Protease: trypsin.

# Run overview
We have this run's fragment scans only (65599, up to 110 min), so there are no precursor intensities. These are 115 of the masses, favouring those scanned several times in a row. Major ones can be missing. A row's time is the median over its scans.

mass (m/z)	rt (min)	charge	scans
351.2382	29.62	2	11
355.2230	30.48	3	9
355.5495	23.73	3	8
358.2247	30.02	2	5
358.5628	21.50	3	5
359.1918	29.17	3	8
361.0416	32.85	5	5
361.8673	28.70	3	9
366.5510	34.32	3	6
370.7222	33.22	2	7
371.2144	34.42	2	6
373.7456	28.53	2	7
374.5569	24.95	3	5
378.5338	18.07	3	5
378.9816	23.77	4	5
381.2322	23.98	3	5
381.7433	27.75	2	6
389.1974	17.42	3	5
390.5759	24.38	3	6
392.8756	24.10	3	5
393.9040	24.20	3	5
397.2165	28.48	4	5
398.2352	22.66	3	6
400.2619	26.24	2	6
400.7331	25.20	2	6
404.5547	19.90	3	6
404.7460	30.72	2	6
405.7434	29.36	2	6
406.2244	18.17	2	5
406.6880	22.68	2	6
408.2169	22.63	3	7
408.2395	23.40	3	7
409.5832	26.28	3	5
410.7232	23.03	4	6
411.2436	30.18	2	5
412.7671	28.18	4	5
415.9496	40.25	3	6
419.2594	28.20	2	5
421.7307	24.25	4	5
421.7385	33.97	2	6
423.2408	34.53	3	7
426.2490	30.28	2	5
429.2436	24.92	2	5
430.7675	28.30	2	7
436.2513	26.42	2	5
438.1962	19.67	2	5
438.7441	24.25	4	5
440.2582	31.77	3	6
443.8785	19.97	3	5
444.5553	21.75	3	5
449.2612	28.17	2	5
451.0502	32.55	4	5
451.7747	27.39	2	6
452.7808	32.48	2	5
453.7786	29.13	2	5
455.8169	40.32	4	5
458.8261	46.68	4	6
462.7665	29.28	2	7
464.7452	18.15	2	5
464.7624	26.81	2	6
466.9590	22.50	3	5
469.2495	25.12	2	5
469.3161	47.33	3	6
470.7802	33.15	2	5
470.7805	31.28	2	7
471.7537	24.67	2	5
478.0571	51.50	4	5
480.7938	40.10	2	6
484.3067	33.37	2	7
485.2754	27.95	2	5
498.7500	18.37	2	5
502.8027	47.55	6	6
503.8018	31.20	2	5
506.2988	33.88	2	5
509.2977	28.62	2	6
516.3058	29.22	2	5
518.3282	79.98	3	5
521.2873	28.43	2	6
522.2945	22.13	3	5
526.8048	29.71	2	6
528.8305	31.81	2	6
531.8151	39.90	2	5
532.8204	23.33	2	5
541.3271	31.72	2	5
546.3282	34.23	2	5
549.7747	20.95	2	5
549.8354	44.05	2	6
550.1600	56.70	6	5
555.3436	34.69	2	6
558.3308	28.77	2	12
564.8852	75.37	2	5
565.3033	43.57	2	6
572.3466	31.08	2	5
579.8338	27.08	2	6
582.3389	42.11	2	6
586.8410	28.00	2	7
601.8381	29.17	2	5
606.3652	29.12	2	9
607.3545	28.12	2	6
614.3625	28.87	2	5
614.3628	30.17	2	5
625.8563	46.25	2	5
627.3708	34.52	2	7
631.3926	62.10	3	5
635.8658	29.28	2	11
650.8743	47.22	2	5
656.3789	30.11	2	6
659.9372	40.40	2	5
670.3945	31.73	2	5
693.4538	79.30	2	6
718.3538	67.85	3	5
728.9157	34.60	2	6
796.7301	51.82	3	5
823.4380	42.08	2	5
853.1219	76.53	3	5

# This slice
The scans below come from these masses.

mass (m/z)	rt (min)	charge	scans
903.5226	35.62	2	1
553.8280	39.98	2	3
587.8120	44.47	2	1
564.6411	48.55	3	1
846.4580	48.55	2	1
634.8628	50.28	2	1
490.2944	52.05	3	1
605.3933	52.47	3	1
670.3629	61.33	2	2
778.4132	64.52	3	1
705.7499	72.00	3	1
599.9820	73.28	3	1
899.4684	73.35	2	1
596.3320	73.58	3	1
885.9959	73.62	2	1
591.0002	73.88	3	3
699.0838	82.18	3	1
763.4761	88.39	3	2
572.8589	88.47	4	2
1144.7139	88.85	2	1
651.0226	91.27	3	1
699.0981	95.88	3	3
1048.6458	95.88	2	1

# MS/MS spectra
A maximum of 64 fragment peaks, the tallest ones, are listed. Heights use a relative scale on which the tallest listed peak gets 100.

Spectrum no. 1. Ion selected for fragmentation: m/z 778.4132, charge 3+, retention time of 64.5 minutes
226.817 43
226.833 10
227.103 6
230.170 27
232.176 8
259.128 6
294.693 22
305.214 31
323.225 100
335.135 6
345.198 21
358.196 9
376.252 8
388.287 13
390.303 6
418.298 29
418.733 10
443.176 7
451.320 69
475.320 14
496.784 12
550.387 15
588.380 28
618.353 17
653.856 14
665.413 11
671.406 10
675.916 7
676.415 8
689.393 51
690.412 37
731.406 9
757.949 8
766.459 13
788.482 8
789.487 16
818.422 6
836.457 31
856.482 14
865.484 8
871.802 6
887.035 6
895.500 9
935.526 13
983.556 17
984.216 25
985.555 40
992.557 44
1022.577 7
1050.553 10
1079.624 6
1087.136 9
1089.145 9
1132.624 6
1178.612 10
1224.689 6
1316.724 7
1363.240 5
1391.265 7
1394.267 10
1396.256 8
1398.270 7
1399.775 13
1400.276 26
Proposed peptide: (+304.21)-AAGNAFVDQYPETDVK(+304.21)
Estimated confidence: 0.99
Fragment matches: {"whole tag": 305.21, "b1": 376.25, "PETD internal": 443.18, "y1": 451.32, "y6(2+)": 496.78, "y2": 550.39, "b4": 618.35, "y3": 665.41, "b5": 689.39, "y4": 766.46, "b6": 836.46, "y5": 895.50, "b7": 935.53, "y6": 992.56, "b8": 1050.55, "b9": 1178.61}

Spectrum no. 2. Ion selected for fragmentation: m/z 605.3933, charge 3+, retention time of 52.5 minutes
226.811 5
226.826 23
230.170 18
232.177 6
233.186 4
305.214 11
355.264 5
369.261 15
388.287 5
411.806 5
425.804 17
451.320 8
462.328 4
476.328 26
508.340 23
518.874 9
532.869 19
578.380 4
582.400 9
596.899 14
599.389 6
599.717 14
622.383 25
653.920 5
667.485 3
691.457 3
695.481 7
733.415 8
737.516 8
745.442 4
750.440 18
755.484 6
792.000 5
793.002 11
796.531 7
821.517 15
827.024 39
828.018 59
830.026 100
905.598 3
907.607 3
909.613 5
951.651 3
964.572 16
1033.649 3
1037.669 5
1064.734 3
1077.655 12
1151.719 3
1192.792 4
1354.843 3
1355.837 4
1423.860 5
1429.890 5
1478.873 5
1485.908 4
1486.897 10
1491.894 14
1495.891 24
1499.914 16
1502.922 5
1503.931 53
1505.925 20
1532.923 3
Proposed peptide: (+304.21)-K(+304.21)ITLQNGK(+304.21)
Estimated confidence: 0.99
Fragment matches: {"whole tag": 305.21, "b1(2+)": 369.26, "b2(2+)": 425.80, "y1": 451.32, "b3(2+)": 476.33, "y2": 508.34, "b4(2+)": 532.87, "b5(2+)": 596.90, "p-H2O(3+)": 599.39, "p-NH3(3+)": 599.72, "y3": 622.38, "b6(2+)": 653.92, "y4-NH3": 733.42, "b1": 737.52, "y4": 750.44, "b3": 951.65, "y6": 964.57, "b4": 1064.73, "y7": 1077.66, "b5": 1192.79}

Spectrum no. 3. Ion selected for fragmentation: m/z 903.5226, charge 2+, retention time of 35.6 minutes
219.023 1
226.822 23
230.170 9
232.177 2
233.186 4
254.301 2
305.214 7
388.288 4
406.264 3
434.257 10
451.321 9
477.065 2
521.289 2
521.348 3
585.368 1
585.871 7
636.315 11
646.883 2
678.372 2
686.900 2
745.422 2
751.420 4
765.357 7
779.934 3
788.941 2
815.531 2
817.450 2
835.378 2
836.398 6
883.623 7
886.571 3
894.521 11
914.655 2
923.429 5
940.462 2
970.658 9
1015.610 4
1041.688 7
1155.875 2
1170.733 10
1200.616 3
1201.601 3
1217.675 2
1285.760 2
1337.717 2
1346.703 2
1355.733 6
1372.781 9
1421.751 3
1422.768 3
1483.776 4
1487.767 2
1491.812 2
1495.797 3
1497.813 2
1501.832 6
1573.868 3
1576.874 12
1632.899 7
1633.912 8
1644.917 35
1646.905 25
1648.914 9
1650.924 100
Proposed peptide: (+304.21)-ESDEASK(+304.21)K(+304.21)
Estimated confidence: 0.99
Fragment matches: {"whole tag": 305.21, "a1": 406.26, "b1": 434.26, "y1": 451.32, "b2": 521.29, "y4(2+)": 521.35, "y5(2+)": 585.87, "b3": 636.32, "b7(2+)": 678.37, "y7(2+)": 686.90, "b4": 765.36, "b5": 836.40, "y2": 883.62, "p-H2O(2+)": 894.52, "b6": 923.43, "y3": 970.66, "y4": 1041.69, "y5": 1170.73, "y6": 1285.76, "b7-H2O": 1337.72, "b7": 1355.73, "y7": 1372.78}

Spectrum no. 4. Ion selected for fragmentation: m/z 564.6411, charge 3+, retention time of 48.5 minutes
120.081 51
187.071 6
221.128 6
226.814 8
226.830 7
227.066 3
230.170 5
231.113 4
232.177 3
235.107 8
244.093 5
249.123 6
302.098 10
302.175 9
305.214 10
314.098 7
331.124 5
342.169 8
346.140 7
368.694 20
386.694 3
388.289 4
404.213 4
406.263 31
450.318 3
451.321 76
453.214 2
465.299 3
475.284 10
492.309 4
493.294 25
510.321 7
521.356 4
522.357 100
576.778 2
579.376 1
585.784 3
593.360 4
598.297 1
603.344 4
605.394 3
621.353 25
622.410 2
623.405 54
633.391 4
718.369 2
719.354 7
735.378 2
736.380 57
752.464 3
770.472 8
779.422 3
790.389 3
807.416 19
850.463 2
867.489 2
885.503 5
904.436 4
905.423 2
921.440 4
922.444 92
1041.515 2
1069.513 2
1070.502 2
Proposed peptide: (+304.21)-TSQDADFTAK(+304.21)
Estimated confidence: 0.99
Fragment matches: {"imm. F": 120.08, "DA internal": 187.07, "FT-CO internal": 221.13, "FT-H2O internal": 231.11, "QD internal": 244.09, "FT internal": 249.12, "DAD internal": 302.10, "whole tag": 305.21, "SQD internal": 331.12, "b1": 406.26, "y1": 451.32, "a2": 465.30, "b2-H2O": 475.28, "b2": 493.29, "y2": 522.36, "a3": 593.36, "b3-H2O": 603.34, "y3-H2O": 605.39, "b3": 621.35, "y3": 623.41, "b4-H2O": 718.37, "b4-NH3": 719.35, "b4": 736.38, "y4-H2O": 752.46, "y4": 770.47, "a5": 779.42, "b5-NH3": 790.39, "b5": 807.42, "y5-H2O": 867.49, "y5": 885.50, "b6-H2O": 904.44, "b6-NH3": 905.42, "b6": 922.44, "a7": 1041.52, "b7": 1069.51}

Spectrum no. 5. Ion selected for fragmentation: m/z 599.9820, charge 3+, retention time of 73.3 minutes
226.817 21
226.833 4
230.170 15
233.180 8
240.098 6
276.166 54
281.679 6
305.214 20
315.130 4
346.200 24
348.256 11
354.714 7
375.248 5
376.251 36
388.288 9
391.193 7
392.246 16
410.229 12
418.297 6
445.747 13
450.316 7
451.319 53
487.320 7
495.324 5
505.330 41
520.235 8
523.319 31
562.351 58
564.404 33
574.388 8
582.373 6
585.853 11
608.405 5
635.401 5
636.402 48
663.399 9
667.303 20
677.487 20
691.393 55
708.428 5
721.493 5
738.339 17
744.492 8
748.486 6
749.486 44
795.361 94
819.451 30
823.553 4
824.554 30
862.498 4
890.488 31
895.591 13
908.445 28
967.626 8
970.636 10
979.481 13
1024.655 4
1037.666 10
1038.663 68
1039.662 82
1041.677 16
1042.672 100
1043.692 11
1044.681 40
Proposed peptide: (+304.21)-SLGEQALGAFEDTR
Estimated confidence: 0.99
Fragment matches: {"y2": 276.17, "whole tag": 305.21, "GEQ internal": 315.13, "y3": 391.19, "b1": 392.25, "b2-H2O": 487.32, "b2": 505.33, "y4": 520.24, "b3": 562.35, "a4": 663.40, "y5": 667.30, "b4": 691.39, "y6": 738.34, "y7": 795.36, "b5": 819.45, "a6": 862.50, "b6": 890.49, "y8": 908.45, "y9": 979.48}

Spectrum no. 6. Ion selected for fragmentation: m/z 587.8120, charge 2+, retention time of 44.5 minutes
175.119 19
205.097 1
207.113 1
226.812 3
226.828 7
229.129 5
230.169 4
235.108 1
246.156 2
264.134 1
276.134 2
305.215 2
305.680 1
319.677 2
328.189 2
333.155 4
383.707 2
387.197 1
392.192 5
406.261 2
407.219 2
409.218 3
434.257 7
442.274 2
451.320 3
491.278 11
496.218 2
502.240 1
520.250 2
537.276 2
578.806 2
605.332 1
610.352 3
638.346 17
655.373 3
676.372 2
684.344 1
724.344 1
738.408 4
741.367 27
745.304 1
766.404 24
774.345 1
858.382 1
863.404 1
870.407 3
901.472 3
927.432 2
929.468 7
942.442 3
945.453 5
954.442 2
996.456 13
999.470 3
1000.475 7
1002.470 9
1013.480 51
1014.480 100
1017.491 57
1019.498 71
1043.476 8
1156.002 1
Proposed peptide: (+304.21)-EGFQYAR
Estimated confidence: 0.99
Fragment matches: {"y1": 175.12, "y2-NH3": 229.13, "y2": 246.16, "whole tag": 305.22, "GFQ internal": 333.16, "y3-NH3": 392.19, "a1": 406.26, "y3": 409.22, "b1": 434.26, "b2": 491.28, "GFQY internal": 496.22, "y4-NH3": 520.25, "y4": 537.28, "p-H2O(2+)": 578.81, "a3": 610.35, "b3": 638.35, "y5": 684.34, "y6-NH3": 724.34, "a4": 738.41, "y6": 741.37, "b4": 766.40, "a5": 901.47, "b5": 929.47}

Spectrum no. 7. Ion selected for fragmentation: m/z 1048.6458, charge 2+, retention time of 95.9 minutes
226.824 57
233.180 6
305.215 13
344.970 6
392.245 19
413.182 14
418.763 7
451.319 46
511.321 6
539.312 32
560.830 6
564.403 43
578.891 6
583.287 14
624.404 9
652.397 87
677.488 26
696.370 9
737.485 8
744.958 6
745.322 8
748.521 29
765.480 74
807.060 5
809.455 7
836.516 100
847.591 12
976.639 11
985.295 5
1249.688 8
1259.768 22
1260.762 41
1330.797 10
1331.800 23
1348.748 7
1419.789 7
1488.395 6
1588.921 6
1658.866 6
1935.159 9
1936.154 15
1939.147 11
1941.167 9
Proposed peptide: (+304.21)-SFLIAPWEVAILK(+304.21) at M+1
Estimated confidence: 0.99
Fragment matches: {"whole tag": 305.22, "b1": 392.25, "PWE internal": 413.18, "y1": 451.32, "a2": 511.32, "b2": 539.31, "y2": 564.40, "PWEVA internal": 583.29, "a3": 624.40, "b3": 652.40, "y3": 677.49, "PWEVAI internal": 696.37, "a4": 737.49, "y4": 748.52, "b4": 765.48, "b5": 836.52, "y5": 847.59, "y6": 976.64, "y8": 1259.77, "y8 13C": 1260.76, "y9": 1330.80, "y9 13C": 1331.80}

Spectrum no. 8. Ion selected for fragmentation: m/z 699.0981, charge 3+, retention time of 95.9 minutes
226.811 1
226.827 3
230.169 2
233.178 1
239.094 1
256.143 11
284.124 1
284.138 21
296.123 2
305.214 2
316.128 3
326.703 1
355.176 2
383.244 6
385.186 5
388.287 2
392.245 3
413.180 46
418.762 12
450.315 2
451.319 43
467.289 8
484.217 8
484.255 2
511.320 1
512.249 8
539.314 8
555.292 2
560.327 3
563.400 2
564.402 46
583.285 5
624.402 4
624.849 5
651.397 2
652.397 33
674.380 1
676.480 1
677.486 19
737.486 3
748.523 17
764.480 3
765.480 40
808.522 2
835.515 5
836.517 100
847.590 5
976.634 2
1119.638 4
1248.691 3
Proposed peptide: (+304.21)-SFLIAPWEVAILK(+304.21)
Estimated confidence: 0.99
Fragment matches: {"PW-CO internal": 256.14, "PW internal": 284.14, "whole tag": 305.21, "WE internal": 316.13, "APW internal": 355.18, "b1": 392.25, "PWE internal": 413.18, "y1": 451.32, "APWE internal": 484.22, "a2": 511.32, "PWEV internal": 512.25, "b2": 539.31, "y2": 564.40, "PWEVA internal": 583.29, "a3": 624.40, "b3": 652.40, "y3": 677.49, "a4": 737.49, "y4": 748.52, "b4": 765.48, "a5": 808.52, "b5": 836.52, "y5": 847.59, "y6": 976.63, "b8": 1248.69}

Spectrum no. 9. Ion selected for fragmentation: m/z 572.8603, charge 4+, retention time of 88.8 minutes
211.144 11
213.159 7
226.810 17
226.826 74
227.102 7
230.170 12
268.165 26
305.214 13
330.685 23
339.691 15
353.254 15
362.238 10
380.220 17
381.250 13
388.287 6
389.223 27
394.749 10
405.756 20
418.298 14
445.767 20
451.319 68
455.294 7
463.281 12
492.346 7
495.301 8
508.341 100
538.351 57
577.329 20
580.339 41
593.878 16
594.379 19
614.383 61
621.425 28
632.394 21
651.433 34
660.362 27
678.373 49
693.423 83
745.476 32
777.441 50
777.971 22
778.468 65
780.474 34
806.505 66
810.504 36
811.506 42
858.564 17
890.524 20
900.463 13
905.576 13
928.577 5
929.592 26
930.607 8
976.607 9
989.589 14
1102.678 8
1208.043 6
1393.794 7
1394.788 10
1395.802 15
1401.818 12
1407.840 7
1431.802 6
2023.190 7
Proposed peptide: (+304.21)-GTNTVIVLPIGIGQLGK(+304.21)
Estimated confidence: 0.99
Fragment matches: {"PIG internal": 268.17, "whole tag": 305.21, "b1": 362.24, "LPIG internal": 381.25, "y1": 451.32, "b2": 463.28, "y2": 508.34, "b3": 577.33, "y9(2+)": 593.88, "y9(2+) 13C": 594.38, "y3": 621.43, "b4-H2O": 660.36, "b4": 678.37, "b5": 777.44, "y5": 806.51, "b6": 890.52, "y7": 976.61, "b7": 989.59, "b8": 1102.68}
Probable second peptide in the scan: (+304.21)-VLDLIAHISK(+304.21), charge 3, m/z 573.03; its peaks: y2 538.35, b3 632.39, y3 651.43, b4 745.48, b5 858.56, b6 929.59

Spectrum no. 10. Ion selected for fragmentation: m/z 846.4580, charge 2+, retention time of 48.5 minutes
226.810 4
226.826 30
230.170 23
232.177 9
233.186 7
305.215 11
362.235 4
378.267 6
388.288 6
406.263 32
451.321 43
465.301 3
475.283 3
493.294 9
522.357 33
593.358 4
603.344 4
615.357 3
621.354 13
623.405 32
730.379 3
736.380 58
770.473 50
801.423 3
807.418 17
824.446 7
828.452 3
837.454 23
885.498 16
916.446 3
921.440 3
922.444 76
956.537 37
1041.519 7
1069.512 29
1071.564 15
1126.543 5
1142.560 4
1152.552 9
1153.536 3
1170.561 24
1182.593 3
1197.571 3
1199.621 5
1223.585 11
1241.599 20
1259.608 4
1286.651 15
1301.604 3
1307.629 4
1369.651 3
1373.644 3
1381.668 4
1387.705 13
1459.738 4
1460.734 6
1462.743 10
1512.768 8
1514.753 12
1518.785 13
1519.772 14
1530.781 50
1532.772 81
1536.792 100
The same neutral mass as scan 4, in a different charge state and at about the same time. Recurring here: that scan's b5, b6, b7, y1, y2, y3, y4 and y5.
Proposed peptide: (+304.21)-TSQDADFTAK(+304.21)
Estimated confidence: 0.99
Fragment matches: {"whole tag": 305.22, "a1": 378.27, "b1": 406.26, "y1": 451.32, "a2": 465.30, "b2-H2O": 475.28, "b2": 493.29, "y2": 522.36, "a3": 593.36, "b3-H2O": 603.34, "b3": 621.35, "y3": 623.41, "b4": 736.38, "y4": 770.47, "b5": 807.42, "p-H2O(2+)": 837.45, "y5": 885.50, "b6": 922.44, "y6": 956.54, "a7": 1041.52, "b7": 1069.51, "y7": 1071.56, "a8": 1142.56, "b8-H2O": 1152.55, "b8-NH3": 1153.54, "b8": 1170.56, "y8-NH3": 1182.59, "y8": 1199.62, "b9-H2O": 1223.59, "b9": 1241.60, "y9": 1286.65}

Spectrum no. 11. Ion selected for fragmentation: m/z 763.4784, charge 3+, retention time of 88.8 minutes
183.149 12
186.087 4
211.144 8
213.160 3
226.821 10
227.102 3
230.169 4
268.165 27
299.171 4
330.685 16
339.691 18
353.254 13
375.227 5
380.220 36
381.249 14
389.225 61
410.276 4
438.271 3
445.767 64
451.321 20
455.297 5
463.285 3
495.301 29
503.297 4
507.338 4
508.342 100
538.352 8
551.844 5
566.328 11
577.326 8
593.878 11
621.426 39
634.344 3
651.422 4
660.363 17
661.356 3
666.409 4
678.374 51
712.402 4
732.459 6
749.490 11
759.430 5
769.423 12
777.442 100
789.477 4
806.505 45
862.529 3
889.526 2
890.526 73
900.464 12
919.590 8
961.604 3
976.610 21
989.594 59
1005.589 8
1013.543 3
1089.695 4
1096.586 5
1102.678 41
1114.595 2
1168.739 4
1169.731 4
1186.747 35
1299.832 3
The same neutral mass as scan 9, in a different charge state and at about the same time. Recurring here: scan 9's b7, b8, y1, y2, y3, y5, y7 and y9(2+).
Proposed peptide: (+304.21)-GTNTVIVLPIGIGQLGK(+304.21)
Estimated confidence: 0.99
Fragment matches: {"LP-CO internal": 183.15, "GQ internal": 186.09, "LP internal": 211.14, "VI internal": 213.16, "PIG internal": 268.17, "IGQ internal": 299.17, "LPIG internal": 381.25, "PIGIG internal": 438.27, "y1": 451.32, "b2": 463.29, "y2": 508.34, "PIGIGQ internal": 566.33, "b3": 577.33, "y9(2+)": 593.88, "y3": 621.43, "b4-H2O": 660.36, "b4": 678.37, "y4-NH3": 732.46, "y4": 749.49, "b5-H2O": 759.43, "b5": 777.44, "y5-NH3": 789.48, "y5": 806.51, "a6": 862.53, "b6": 890.53, "y6": 919.59, "a7": 961.60, "y7": 976.61, "b7": 989.59, "y8": 1089.70, "b8": 1102.68, "y9-NH3": 1169.73, "y9": 1186.75, "y10": 1299.83}

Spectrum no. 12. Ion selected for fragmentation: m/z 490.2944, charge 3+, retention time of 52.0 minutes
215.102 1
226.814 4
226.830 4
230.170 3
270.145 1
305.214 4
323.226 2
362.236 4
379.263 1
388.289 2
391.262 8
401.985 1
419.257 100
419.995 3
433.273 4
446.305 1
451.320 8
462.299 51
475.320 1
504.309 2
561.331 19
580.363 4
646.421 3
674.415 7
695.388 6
Proposed peptide: (+304.21)-GAAGIVDEK(+304.21) at M+1
Estimated confidence: 0.99
Fragment matches: {"whole tag": 305.21, "b1": 362.24, "b2": 433.27, "y1": 451.32, "b3": 504.31, "b4": 561.33, "y2": 580.36, "a5": 646.42, "b5": 674.42, "y3": 695.39}

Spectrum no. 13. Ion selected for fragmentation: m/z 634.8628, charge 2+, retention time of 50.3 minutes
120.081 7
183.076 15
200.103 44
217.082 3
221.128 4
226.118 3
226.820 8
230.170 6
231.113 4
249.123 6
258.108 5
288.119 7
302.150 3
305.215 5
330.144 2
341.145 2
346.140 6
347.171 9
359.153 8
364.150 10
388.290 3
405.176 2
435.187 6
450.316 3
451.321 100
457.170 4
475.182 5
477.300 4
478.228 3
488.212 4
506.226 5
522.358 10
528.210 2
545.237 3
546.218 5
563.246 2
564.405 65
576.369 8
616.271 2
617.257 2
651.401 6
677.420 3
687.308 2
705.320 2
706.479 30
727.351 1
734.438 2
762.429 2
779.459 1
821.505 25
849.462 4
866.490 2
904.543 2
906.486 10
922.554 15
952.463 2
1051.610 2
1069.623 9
Proposed peptide: AQFTDAAIK(+304.21)
Estimated confidence: 0.99
Fragment matches: {"imm. F": 120.08, "b2-NH3": 183.08, "b2": 200.10, "TD internal": 217.08, "FT-CO internal": 221.13, "FT-H2O internal": 231.11, "FT internal": 249.12, "DAA internal": 258.11, "TDA internal": 288.12, "whole tag": 305.22, "b3-NH3": 330.14, "FTD-H2O internal": 346.14, "b3": 347.17, "FTD internal": 364.15, "FTDA internal": 435.19, "y1": 451.32, "b5-H2O": 545.24, "b5-NH3": 546.22, "b5": 563.25, "y2": 564.41, "b6-H2O": 616.27, "b6-NH3": 617.26, "b7-H2O": 687.31, "b7": 705.32, "y4": 706.48, "y5": 821.51, "y6-H2O": 904.54, "y6": 922.55, "y7-H2O": 1051.61, "y7": 1069.62}

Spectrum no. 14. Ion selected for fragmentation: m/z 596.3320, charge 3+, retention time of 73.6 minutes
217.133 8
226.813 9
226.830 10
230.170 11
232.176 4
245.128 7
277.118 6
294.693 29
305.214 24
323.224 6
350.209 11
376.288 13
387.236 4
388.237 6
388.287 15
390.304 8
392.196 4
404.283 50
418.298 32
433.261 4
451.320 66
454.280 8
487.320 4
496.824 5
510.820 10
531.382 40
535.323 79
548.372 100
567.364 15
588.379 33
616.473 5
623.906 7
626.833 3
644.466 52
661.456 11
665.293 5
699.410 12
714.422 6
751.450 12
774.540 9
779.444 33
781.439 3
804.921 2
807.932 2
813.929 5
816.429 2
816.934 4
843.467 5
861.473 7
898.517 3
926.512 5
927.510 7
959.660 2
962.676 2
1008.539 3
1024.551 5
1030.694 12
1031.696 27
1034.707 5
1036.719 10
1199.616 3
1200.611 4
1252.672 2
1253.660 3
Proposed peptide: no reliable match

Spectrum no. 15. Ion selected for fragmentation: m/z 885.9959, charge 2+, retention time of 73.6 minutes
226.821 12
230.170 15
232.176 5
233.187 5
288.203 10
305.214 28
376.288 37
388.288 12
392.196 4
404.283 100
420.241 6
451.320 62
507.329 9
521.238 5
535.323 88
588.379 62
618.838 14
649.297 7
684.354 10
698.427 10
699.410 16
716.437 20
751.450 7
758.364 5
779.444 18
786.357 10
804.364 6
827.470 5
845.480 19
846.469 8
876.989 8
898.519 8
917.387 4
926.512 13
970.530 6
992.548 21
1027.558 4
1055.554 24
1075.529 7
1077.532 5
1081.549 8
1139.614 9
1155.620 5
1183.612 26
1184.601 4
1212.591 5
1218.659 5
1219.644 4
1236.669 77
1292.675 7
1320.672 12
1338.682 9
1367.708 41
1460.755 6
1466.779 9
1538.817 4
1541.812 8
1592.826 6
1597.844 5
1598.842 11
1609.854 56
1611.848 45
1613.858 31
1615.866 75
Proposed peptide: (+304.21)-VMPFFEQHK(+304.21)
Estimated confidence: 0.99
Fragment matches: {"whole tag": 305.21, "a1": 376.29, "PFF internal": 392.20, "b1": 404.28, "y1": 451.32, "a2": 507.33, "PFFE internal": 521.24, "b2": 535.32, "y2": 588.38, "y7(2+)": 618.84, "PFFEQ internal": 649.30, "y8(2+)": 684.35, "y3-H2O": 698.43, "y3-NH3": 699.41, "y3": 716.44, "a4": 751.45, "b4": 779.44, "PFFEQH internal": 786.36, "y4-H2O": 827.47, "y4": 845.48, "p-H2O(2+)": 876.99, "a5": 898.52, "b5": 926.51, "y5": 992.55, "a6": 1027.56, "b6": 1055.55, "y6": 1139.61, "a7": 1155.62, "b7": 1183.61, "y7-H2O": 1218.66, "y7-NH3": 1219.64, "y7": 1236.67, "a8": 1292.68, "b8": 1320.67, "y8": 1367.71}

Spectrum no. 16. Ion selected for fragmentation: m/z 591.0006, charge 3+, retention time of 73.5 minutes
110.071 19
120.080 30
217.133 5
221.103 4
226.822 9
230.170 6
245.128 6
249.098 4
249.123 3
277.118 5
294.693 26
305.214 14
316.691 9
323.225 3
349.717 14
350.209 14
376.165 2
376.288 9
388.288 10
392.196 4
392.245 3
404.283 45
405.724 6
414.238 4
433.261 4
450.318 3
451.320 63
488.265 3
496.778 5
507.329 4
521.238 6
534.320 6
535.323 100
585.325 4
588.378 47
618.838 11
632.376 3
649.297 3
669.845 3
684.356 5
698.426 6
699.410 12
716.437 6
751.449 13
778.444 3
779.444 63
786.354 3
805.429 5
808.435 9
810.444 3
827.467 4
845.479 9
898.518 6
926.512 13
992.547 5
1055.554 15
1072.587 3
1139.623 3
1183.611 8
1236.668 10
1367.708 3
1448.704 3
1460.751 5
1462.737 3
The same neutral mass as scan 15, at another charge and at about the same time. Shared peaks include that scan's y3, y4, y5, y6, y7, y7(2+), y8 and y8(2+).
Proposed peptide: (+304.21)-VMPFFEQHK(+304.21)
Estimated confidence: 0.99
Fragment matches: {"imm. H": 110.07, "imm. F": 120.08, "PF-CO internal": 217.13, "PF internal": 245.13, "FE-CO internal": 249.12, "FE internal": 277.12, "y2(2+)": 294.69, "whole tag": 305.21, "y3-NH3(2+)": 350.21, "MPF internal": 376.17, "a1": 376.29, "PFF internal": 392.20, "b1": 404.28, "y4-H2O(2+)": 414.24, "y1": 451.32, "y5-NH3(2+)": 488.27, "y5(2+)": 496.78, "a2": 507.33, "PFFE internal": 521.24, "b2": 535.32, "p-NH3(3+)": 585.33, "y2": 588.38, "y7(2+)": 618.84, "b3": 632.38, "PFFEQ internal": 649.30, "y8(2+)": 684.36, "y3-H2O": 698.43, "y3-NH3": 699.41, "y3": 716.44, "a4": 751.45, "b4": 779.44, "PFFEQH internal": 786.35, "y4-H2O": 827.47, "y4": 845.48, "a5": 898.52, "b5": 926.51, "y5": 992.55, "b6": 1055.55, "y6": 1139.62, "b7": 1183.61, "y7": 1236.67, "y8": 1367.71}

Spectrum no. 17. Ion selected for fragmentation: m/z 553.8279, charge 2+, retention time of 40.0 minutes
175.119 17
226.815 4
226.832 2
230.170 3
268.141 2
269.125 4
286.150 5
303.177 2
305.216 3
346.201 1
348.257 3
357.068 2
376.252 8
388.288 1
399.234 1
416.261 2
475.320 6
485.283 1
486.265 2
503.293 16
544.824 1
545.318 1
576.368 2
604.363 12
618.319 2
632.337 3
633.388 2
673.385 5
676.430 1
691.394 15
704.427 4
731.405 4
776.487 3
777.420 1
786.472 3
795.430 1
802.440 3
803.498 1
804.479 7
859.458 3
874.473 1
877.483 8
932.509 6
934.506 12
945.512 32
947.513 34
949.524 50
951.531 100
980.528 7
Proposed peptide: (+304.21)-AVESLQR
Estimated confidence: 0.99
Fragment matches: {"y1": 175.12, "y2-NH3": 286.15, "y2": 303.18, "whole tag": 305.22, "a1": 348.26, "b1": 376.25, "y3-NH3": 399.23, "y3": 416.26, "b2": 475.32, "y4-H2O": 485.28, "y4-NH3": 486.27, "y4": 503.29, "p-H2O(2+)": 544.82, "p-NH3(2+)": 545.32, "a3": 576.37, "b3": 604.36, "y5": 632.34, "b4-H2O": 673.39, "b4": 691.39, "y6": 731.41, "a5": 776.49, "b5-H2O": 786.47, "b5": 804.48}

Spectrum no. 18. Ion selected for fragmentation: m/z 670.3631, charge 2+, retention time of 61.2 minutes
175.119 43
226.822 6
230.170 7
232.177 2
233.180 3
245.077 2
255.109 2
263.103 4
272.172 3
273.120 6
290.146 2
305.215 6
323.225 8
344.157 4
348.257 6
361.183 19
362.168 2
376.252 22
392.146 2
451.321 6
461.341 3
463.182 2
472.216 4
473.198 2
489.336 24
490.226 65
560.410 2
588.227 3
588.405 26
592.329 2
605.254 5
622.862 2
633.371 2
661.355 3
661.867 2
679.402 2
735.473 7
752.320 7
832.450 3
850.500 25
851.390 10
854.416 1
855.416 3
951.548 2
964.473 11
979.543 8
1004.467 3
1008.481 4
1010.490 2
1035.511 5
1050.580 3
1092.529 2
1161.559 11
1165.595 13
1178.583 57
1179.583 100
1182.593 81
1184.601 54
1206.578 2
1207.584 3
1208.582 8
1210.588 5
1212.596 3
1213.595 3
Proposed peptide: (+304.21)-AIVFDEADR
Estimated confidence: 0.99
Fragment matches: {"y1": 175.12, "DE internal": 245.08, "FD internal": 263.10, "y2-NH3": 273.12, "y2": 290.15, "whole tag": 305.22, "y3-NH3": 344.16, "a1": 348.26, "y3": 361.18, "b1": 376.25, "FDE internal": 392.15, "a2": 461.34, "FDEA internal": 463.18, "y4-H2O": 472.22, "y4-NH3": 473.20, "b2": 489.34, "y4": 490.23, "a3": 560.41, "y5-NH3": 588.23, "b3": 588.41, "y5": 605.25, "p-H2O(2+)": 661.36, "b4": 735.47, "y6": 752.32, "b5": 850.50, "y7": 851.39, "a6": 951.55, "y8": 964.47, "b6": 979.54, "b7": 1050.58}

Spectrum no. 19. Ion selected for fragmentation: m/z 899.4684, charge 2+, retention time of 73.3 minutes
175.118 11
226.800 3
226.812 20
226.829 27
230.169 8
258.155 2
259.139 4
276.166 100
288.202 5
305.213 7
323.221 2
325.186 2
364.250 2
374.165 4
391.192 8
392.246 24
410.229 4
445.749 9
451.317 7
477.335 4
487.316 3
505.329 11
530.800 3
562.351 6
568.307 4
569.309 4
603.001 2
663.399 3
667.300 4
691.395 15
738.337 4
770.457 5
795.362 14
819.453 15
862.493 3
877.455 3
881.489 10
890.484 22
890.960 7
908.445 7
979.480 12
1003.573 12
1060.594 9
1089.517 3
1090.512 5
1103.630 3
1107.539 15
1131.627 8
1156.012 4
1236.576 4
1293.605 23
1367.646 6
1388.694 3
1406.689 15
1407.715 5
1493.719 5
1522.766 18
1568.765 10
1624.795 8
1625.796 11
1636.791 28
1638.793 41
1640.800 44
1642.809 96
Same neutral mass as scan 5, in a different charge state and at about the same time. Shared peaks include that scan's b6, y2, y3, y5, y6, y7, y8 and y9.
Proposed peptide: (+304.21)-SLGEQALGAFEDTR
Estimated confidence: 0.99
Fragment matches: {"y1": 175.12, "y2-H2O": 258.16, "y2-NH3": 259.14, "y2": 276.17, "whole tag": 305.21, "a1": 364.25, "y3-NH3": 374.17, "y3": 391.19, "b1": 392.25, "a2": 477.34, "b2-H2O": 487.32, "b2": 505.33, "b3": 562.35, "a4": 663.40, "y5": 667.30, "b4": 691.40, "y6": 738.34, "y7": 795.36, "b5": 819.45, "a6": 862.49, "b6": 890.48, "p-NH3(2+)": 890.96, "y8": 908.45, "y9": 979.48, "b7": 1003.57, "b8": 1060.59, "y10-NH3": 1090.51, "a9": 1103.63, "y10": 1107.54, "b9": 1131.63, "y11": 1236.58, "y12": 1293.61, "y13": 1406.69, "b12": 1522.77}

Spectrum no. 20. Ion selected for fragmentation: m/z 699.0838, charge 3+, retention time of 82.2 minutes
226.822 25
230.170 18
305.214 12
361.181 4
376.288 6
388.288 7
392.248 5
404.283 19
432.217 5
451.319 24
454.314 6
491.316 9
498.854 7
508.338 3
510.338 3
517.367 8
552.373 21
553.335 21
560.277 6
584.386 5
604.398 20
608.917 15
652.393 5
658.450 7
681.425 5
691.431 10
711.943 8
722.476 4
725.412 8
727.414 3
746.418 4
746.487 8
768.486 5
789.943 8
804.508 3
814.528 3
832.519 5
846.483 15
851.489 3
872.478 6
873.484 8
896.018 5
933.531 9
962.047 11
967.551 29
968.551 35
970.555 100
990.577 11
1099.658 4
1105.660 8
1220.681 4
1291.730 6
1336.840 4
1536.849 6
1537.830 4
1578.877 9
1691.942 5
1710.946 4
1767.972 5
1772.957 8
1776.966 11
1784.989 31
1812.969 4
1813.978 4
Proposed peptide: (+304.21)-VLSSIADK(+304.21)LQAGER
Estimated confidence: 0.99
Fragment matches: {"whole tag": 305.21, "y3": 361.18, "a1": 376.29, "b1": 404.28, "y4": 432.22, "b2": 517.37, "y7(2+)": 553.34, "y5": 560.28, "b3": 604.40, "b4": 691.43, "b8(2+)": 711.94, "y11(2+)": 746.42, "b9(2+)": 768.49, "y12(2+)": 789.94, "b5": 804.51, "b10(2+)": 832.52, "y13(2+)": 846.48, "b7": 990.58, "y7": 1105.66, "y8": 1220.68, "y9": 1291.73, "y12": 1578.88, "y13": 1691.94}

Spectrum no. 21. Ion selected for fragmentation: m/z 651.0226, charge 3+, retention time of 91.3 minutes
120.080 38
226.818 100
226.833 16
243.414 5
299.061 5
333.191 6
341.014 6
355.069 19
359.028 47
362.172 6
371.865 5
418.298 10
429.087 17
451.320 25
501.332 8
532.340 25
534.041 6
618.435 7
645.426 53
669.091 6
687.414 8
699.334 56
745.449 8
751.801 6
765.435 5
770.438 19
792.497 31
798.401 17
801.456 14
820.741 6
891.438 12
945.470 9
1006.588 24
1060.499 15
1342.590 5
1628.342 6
Proposed peptide: (+304.21)-LGGIFVDFVGGAMAHR
Estimated confidence: 0.99
Fragment matches: {"imm. F": 120.08, "FVD internal": 362.17, "b1": 418.30, "b3": 532.34, "b4": 645.43, "y7": 699.33, "b5": 792.50, "y8": 798.40, "y9": 945.47, "b7": 1006.59, "y10": 1060.50}

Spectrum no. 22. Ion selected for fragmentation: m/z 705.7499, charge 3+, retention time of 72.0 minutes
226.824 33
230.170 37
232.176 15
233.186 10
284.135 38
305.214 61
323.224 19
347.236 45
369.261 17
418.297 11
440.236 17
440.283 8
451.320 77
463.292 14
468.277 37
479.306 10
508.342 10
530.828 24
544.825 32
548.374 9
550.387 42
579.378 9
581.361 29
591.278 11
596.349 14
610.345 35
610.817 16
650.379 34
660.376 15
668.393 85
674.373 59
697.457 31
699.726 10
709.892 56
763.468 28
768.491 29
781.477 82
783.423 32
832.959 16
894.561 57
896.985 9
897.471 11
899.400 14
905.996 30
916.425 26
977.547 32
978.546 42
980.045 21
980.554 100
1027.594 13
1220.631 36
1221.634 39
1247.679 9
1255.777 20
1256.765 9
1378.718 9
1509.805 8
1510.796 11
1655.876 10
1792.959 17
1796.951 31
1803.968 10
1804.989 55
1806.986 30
Proposed peptide: (+304.21)-K(+304.21)MGYMQAFVK(+304.21)
Estimated confidence: 0.99
Fragment matches: {"whole tag": 305.21, "b1(2+)": 369.26, "y1": 451.32, "b3(2+)": 463.29, "b4(2+)": 544.83, "y2": 550.39, "b5(2+)": 610.35, "b6(2+)": 674.37, "y3": 697.46, "b7(2+)": 709.89, "y4": 768.49, "b8(2+)": 783.42, "b9(2+)": 832.96, "y6": 1027.59, "y8": 1247.68, "y9": 1378.72}

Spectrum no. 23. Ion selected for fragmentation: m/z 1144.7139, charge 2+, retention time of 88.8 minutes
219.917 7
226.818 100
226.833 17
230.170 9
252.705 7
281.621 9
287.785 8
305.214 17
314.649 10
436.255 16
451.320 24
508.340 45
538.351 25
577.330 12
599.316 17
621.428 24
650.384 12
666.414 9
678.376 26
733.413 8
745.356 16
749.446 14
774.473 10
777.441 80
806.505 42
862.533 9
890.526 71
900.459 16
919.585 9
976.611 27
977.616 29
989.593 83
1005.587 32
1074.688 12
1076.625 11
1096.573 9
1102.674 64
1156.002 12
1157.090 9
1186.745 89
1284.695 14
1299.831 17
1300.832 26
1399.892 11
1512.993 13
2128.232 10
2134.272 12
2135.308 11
Same neutral mass as scan 11, at another charge and at about the same time. Recurring here: scan 11's y1, y2, y3, y5, y6, y7, y9 and y10.
Proposed peptide: (+304.21)-GTNTVIVLPIGIGQLGK(+304.21)
Estimated confidence: 0.99
Fragment matches: {"whole tag": 305.21, "y1": 451.32, "y2": 508.34, "b3": 577.33, "y3": 621.43, "b4": 678.38, "a5": 749.45, "b5": 777.44, "y5": 806.51, "a6": 862.53, "b6": 890.53, "y6": 919.59, "y7": 976.61, "y7 13C": 977.62, "b7": 989.59, "a8": 1074.69, "b8": 1102.67, "y9": 1186.75, "y10": 1299.83, "y10 13C": 1300.83}

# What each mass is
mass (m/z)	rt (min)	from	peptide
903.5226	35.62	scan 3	(+304.21)-ESDEASK(+304.21)K(+304.21)
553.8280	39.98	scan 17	(+304.21)-AVESLQR
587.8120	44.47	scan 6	(+304.21)-EGFQYAR
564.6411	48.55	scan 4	(+304.21)-TSQDADFTAK(+304.21)
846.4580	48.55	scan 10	(+304.21)-TSQDADFTAK(+304.21)
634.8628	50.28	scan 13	AQFTDAAIK(+304.21)
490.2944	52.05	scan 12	(+304.21)-GAAGIVDEK(+304.21) at M+1
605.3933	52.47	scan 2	(+304.21)-K(+304.21)ITLQNGK(+304.21)
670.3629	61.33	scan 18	(+304.21)-AIVFDEADR
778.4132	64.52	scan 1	(+304.21)-AAGNAFVDQYPETDVK(+304.21)
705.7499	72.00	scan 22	(+304.21)-K(+304.21)MGYMQAFVK(+304.21)
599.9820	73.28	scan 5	(+304.21)-SLGEQALGAFEDTR
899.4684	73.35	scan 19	(+304.21)-SLGEQALGAFEDTR
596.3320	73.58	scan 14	unlabelled
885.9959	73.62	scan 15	(+304.21)-VMPFFEQHK(+304.21)
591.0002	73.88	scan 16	(+304.21)-VMPFFEQHK(+304.21)
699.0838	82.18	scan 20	(+304.21)-VLSSIADK(+304.21)LQAGER
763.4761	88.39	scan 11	(+304.21)-GTNTVIVLPIGIGQLGK(+304.21)
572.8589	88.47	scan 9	(+304.21)-GTNTVIVLPIGIGQLGK(+304.21)
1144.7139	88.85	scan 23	(+304.21)-GTNTVIVLPIGIGQLGK(+304.21)
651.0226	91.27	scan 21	(+304.21)-LGGIFVDFVGGAMAHR
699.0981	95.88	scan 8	(+304.21)-SFLIAPWEVAILK(+304.21)
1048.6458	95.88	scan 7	(+304.21)-SFLIAPWEVAILK(+304.21) at M+1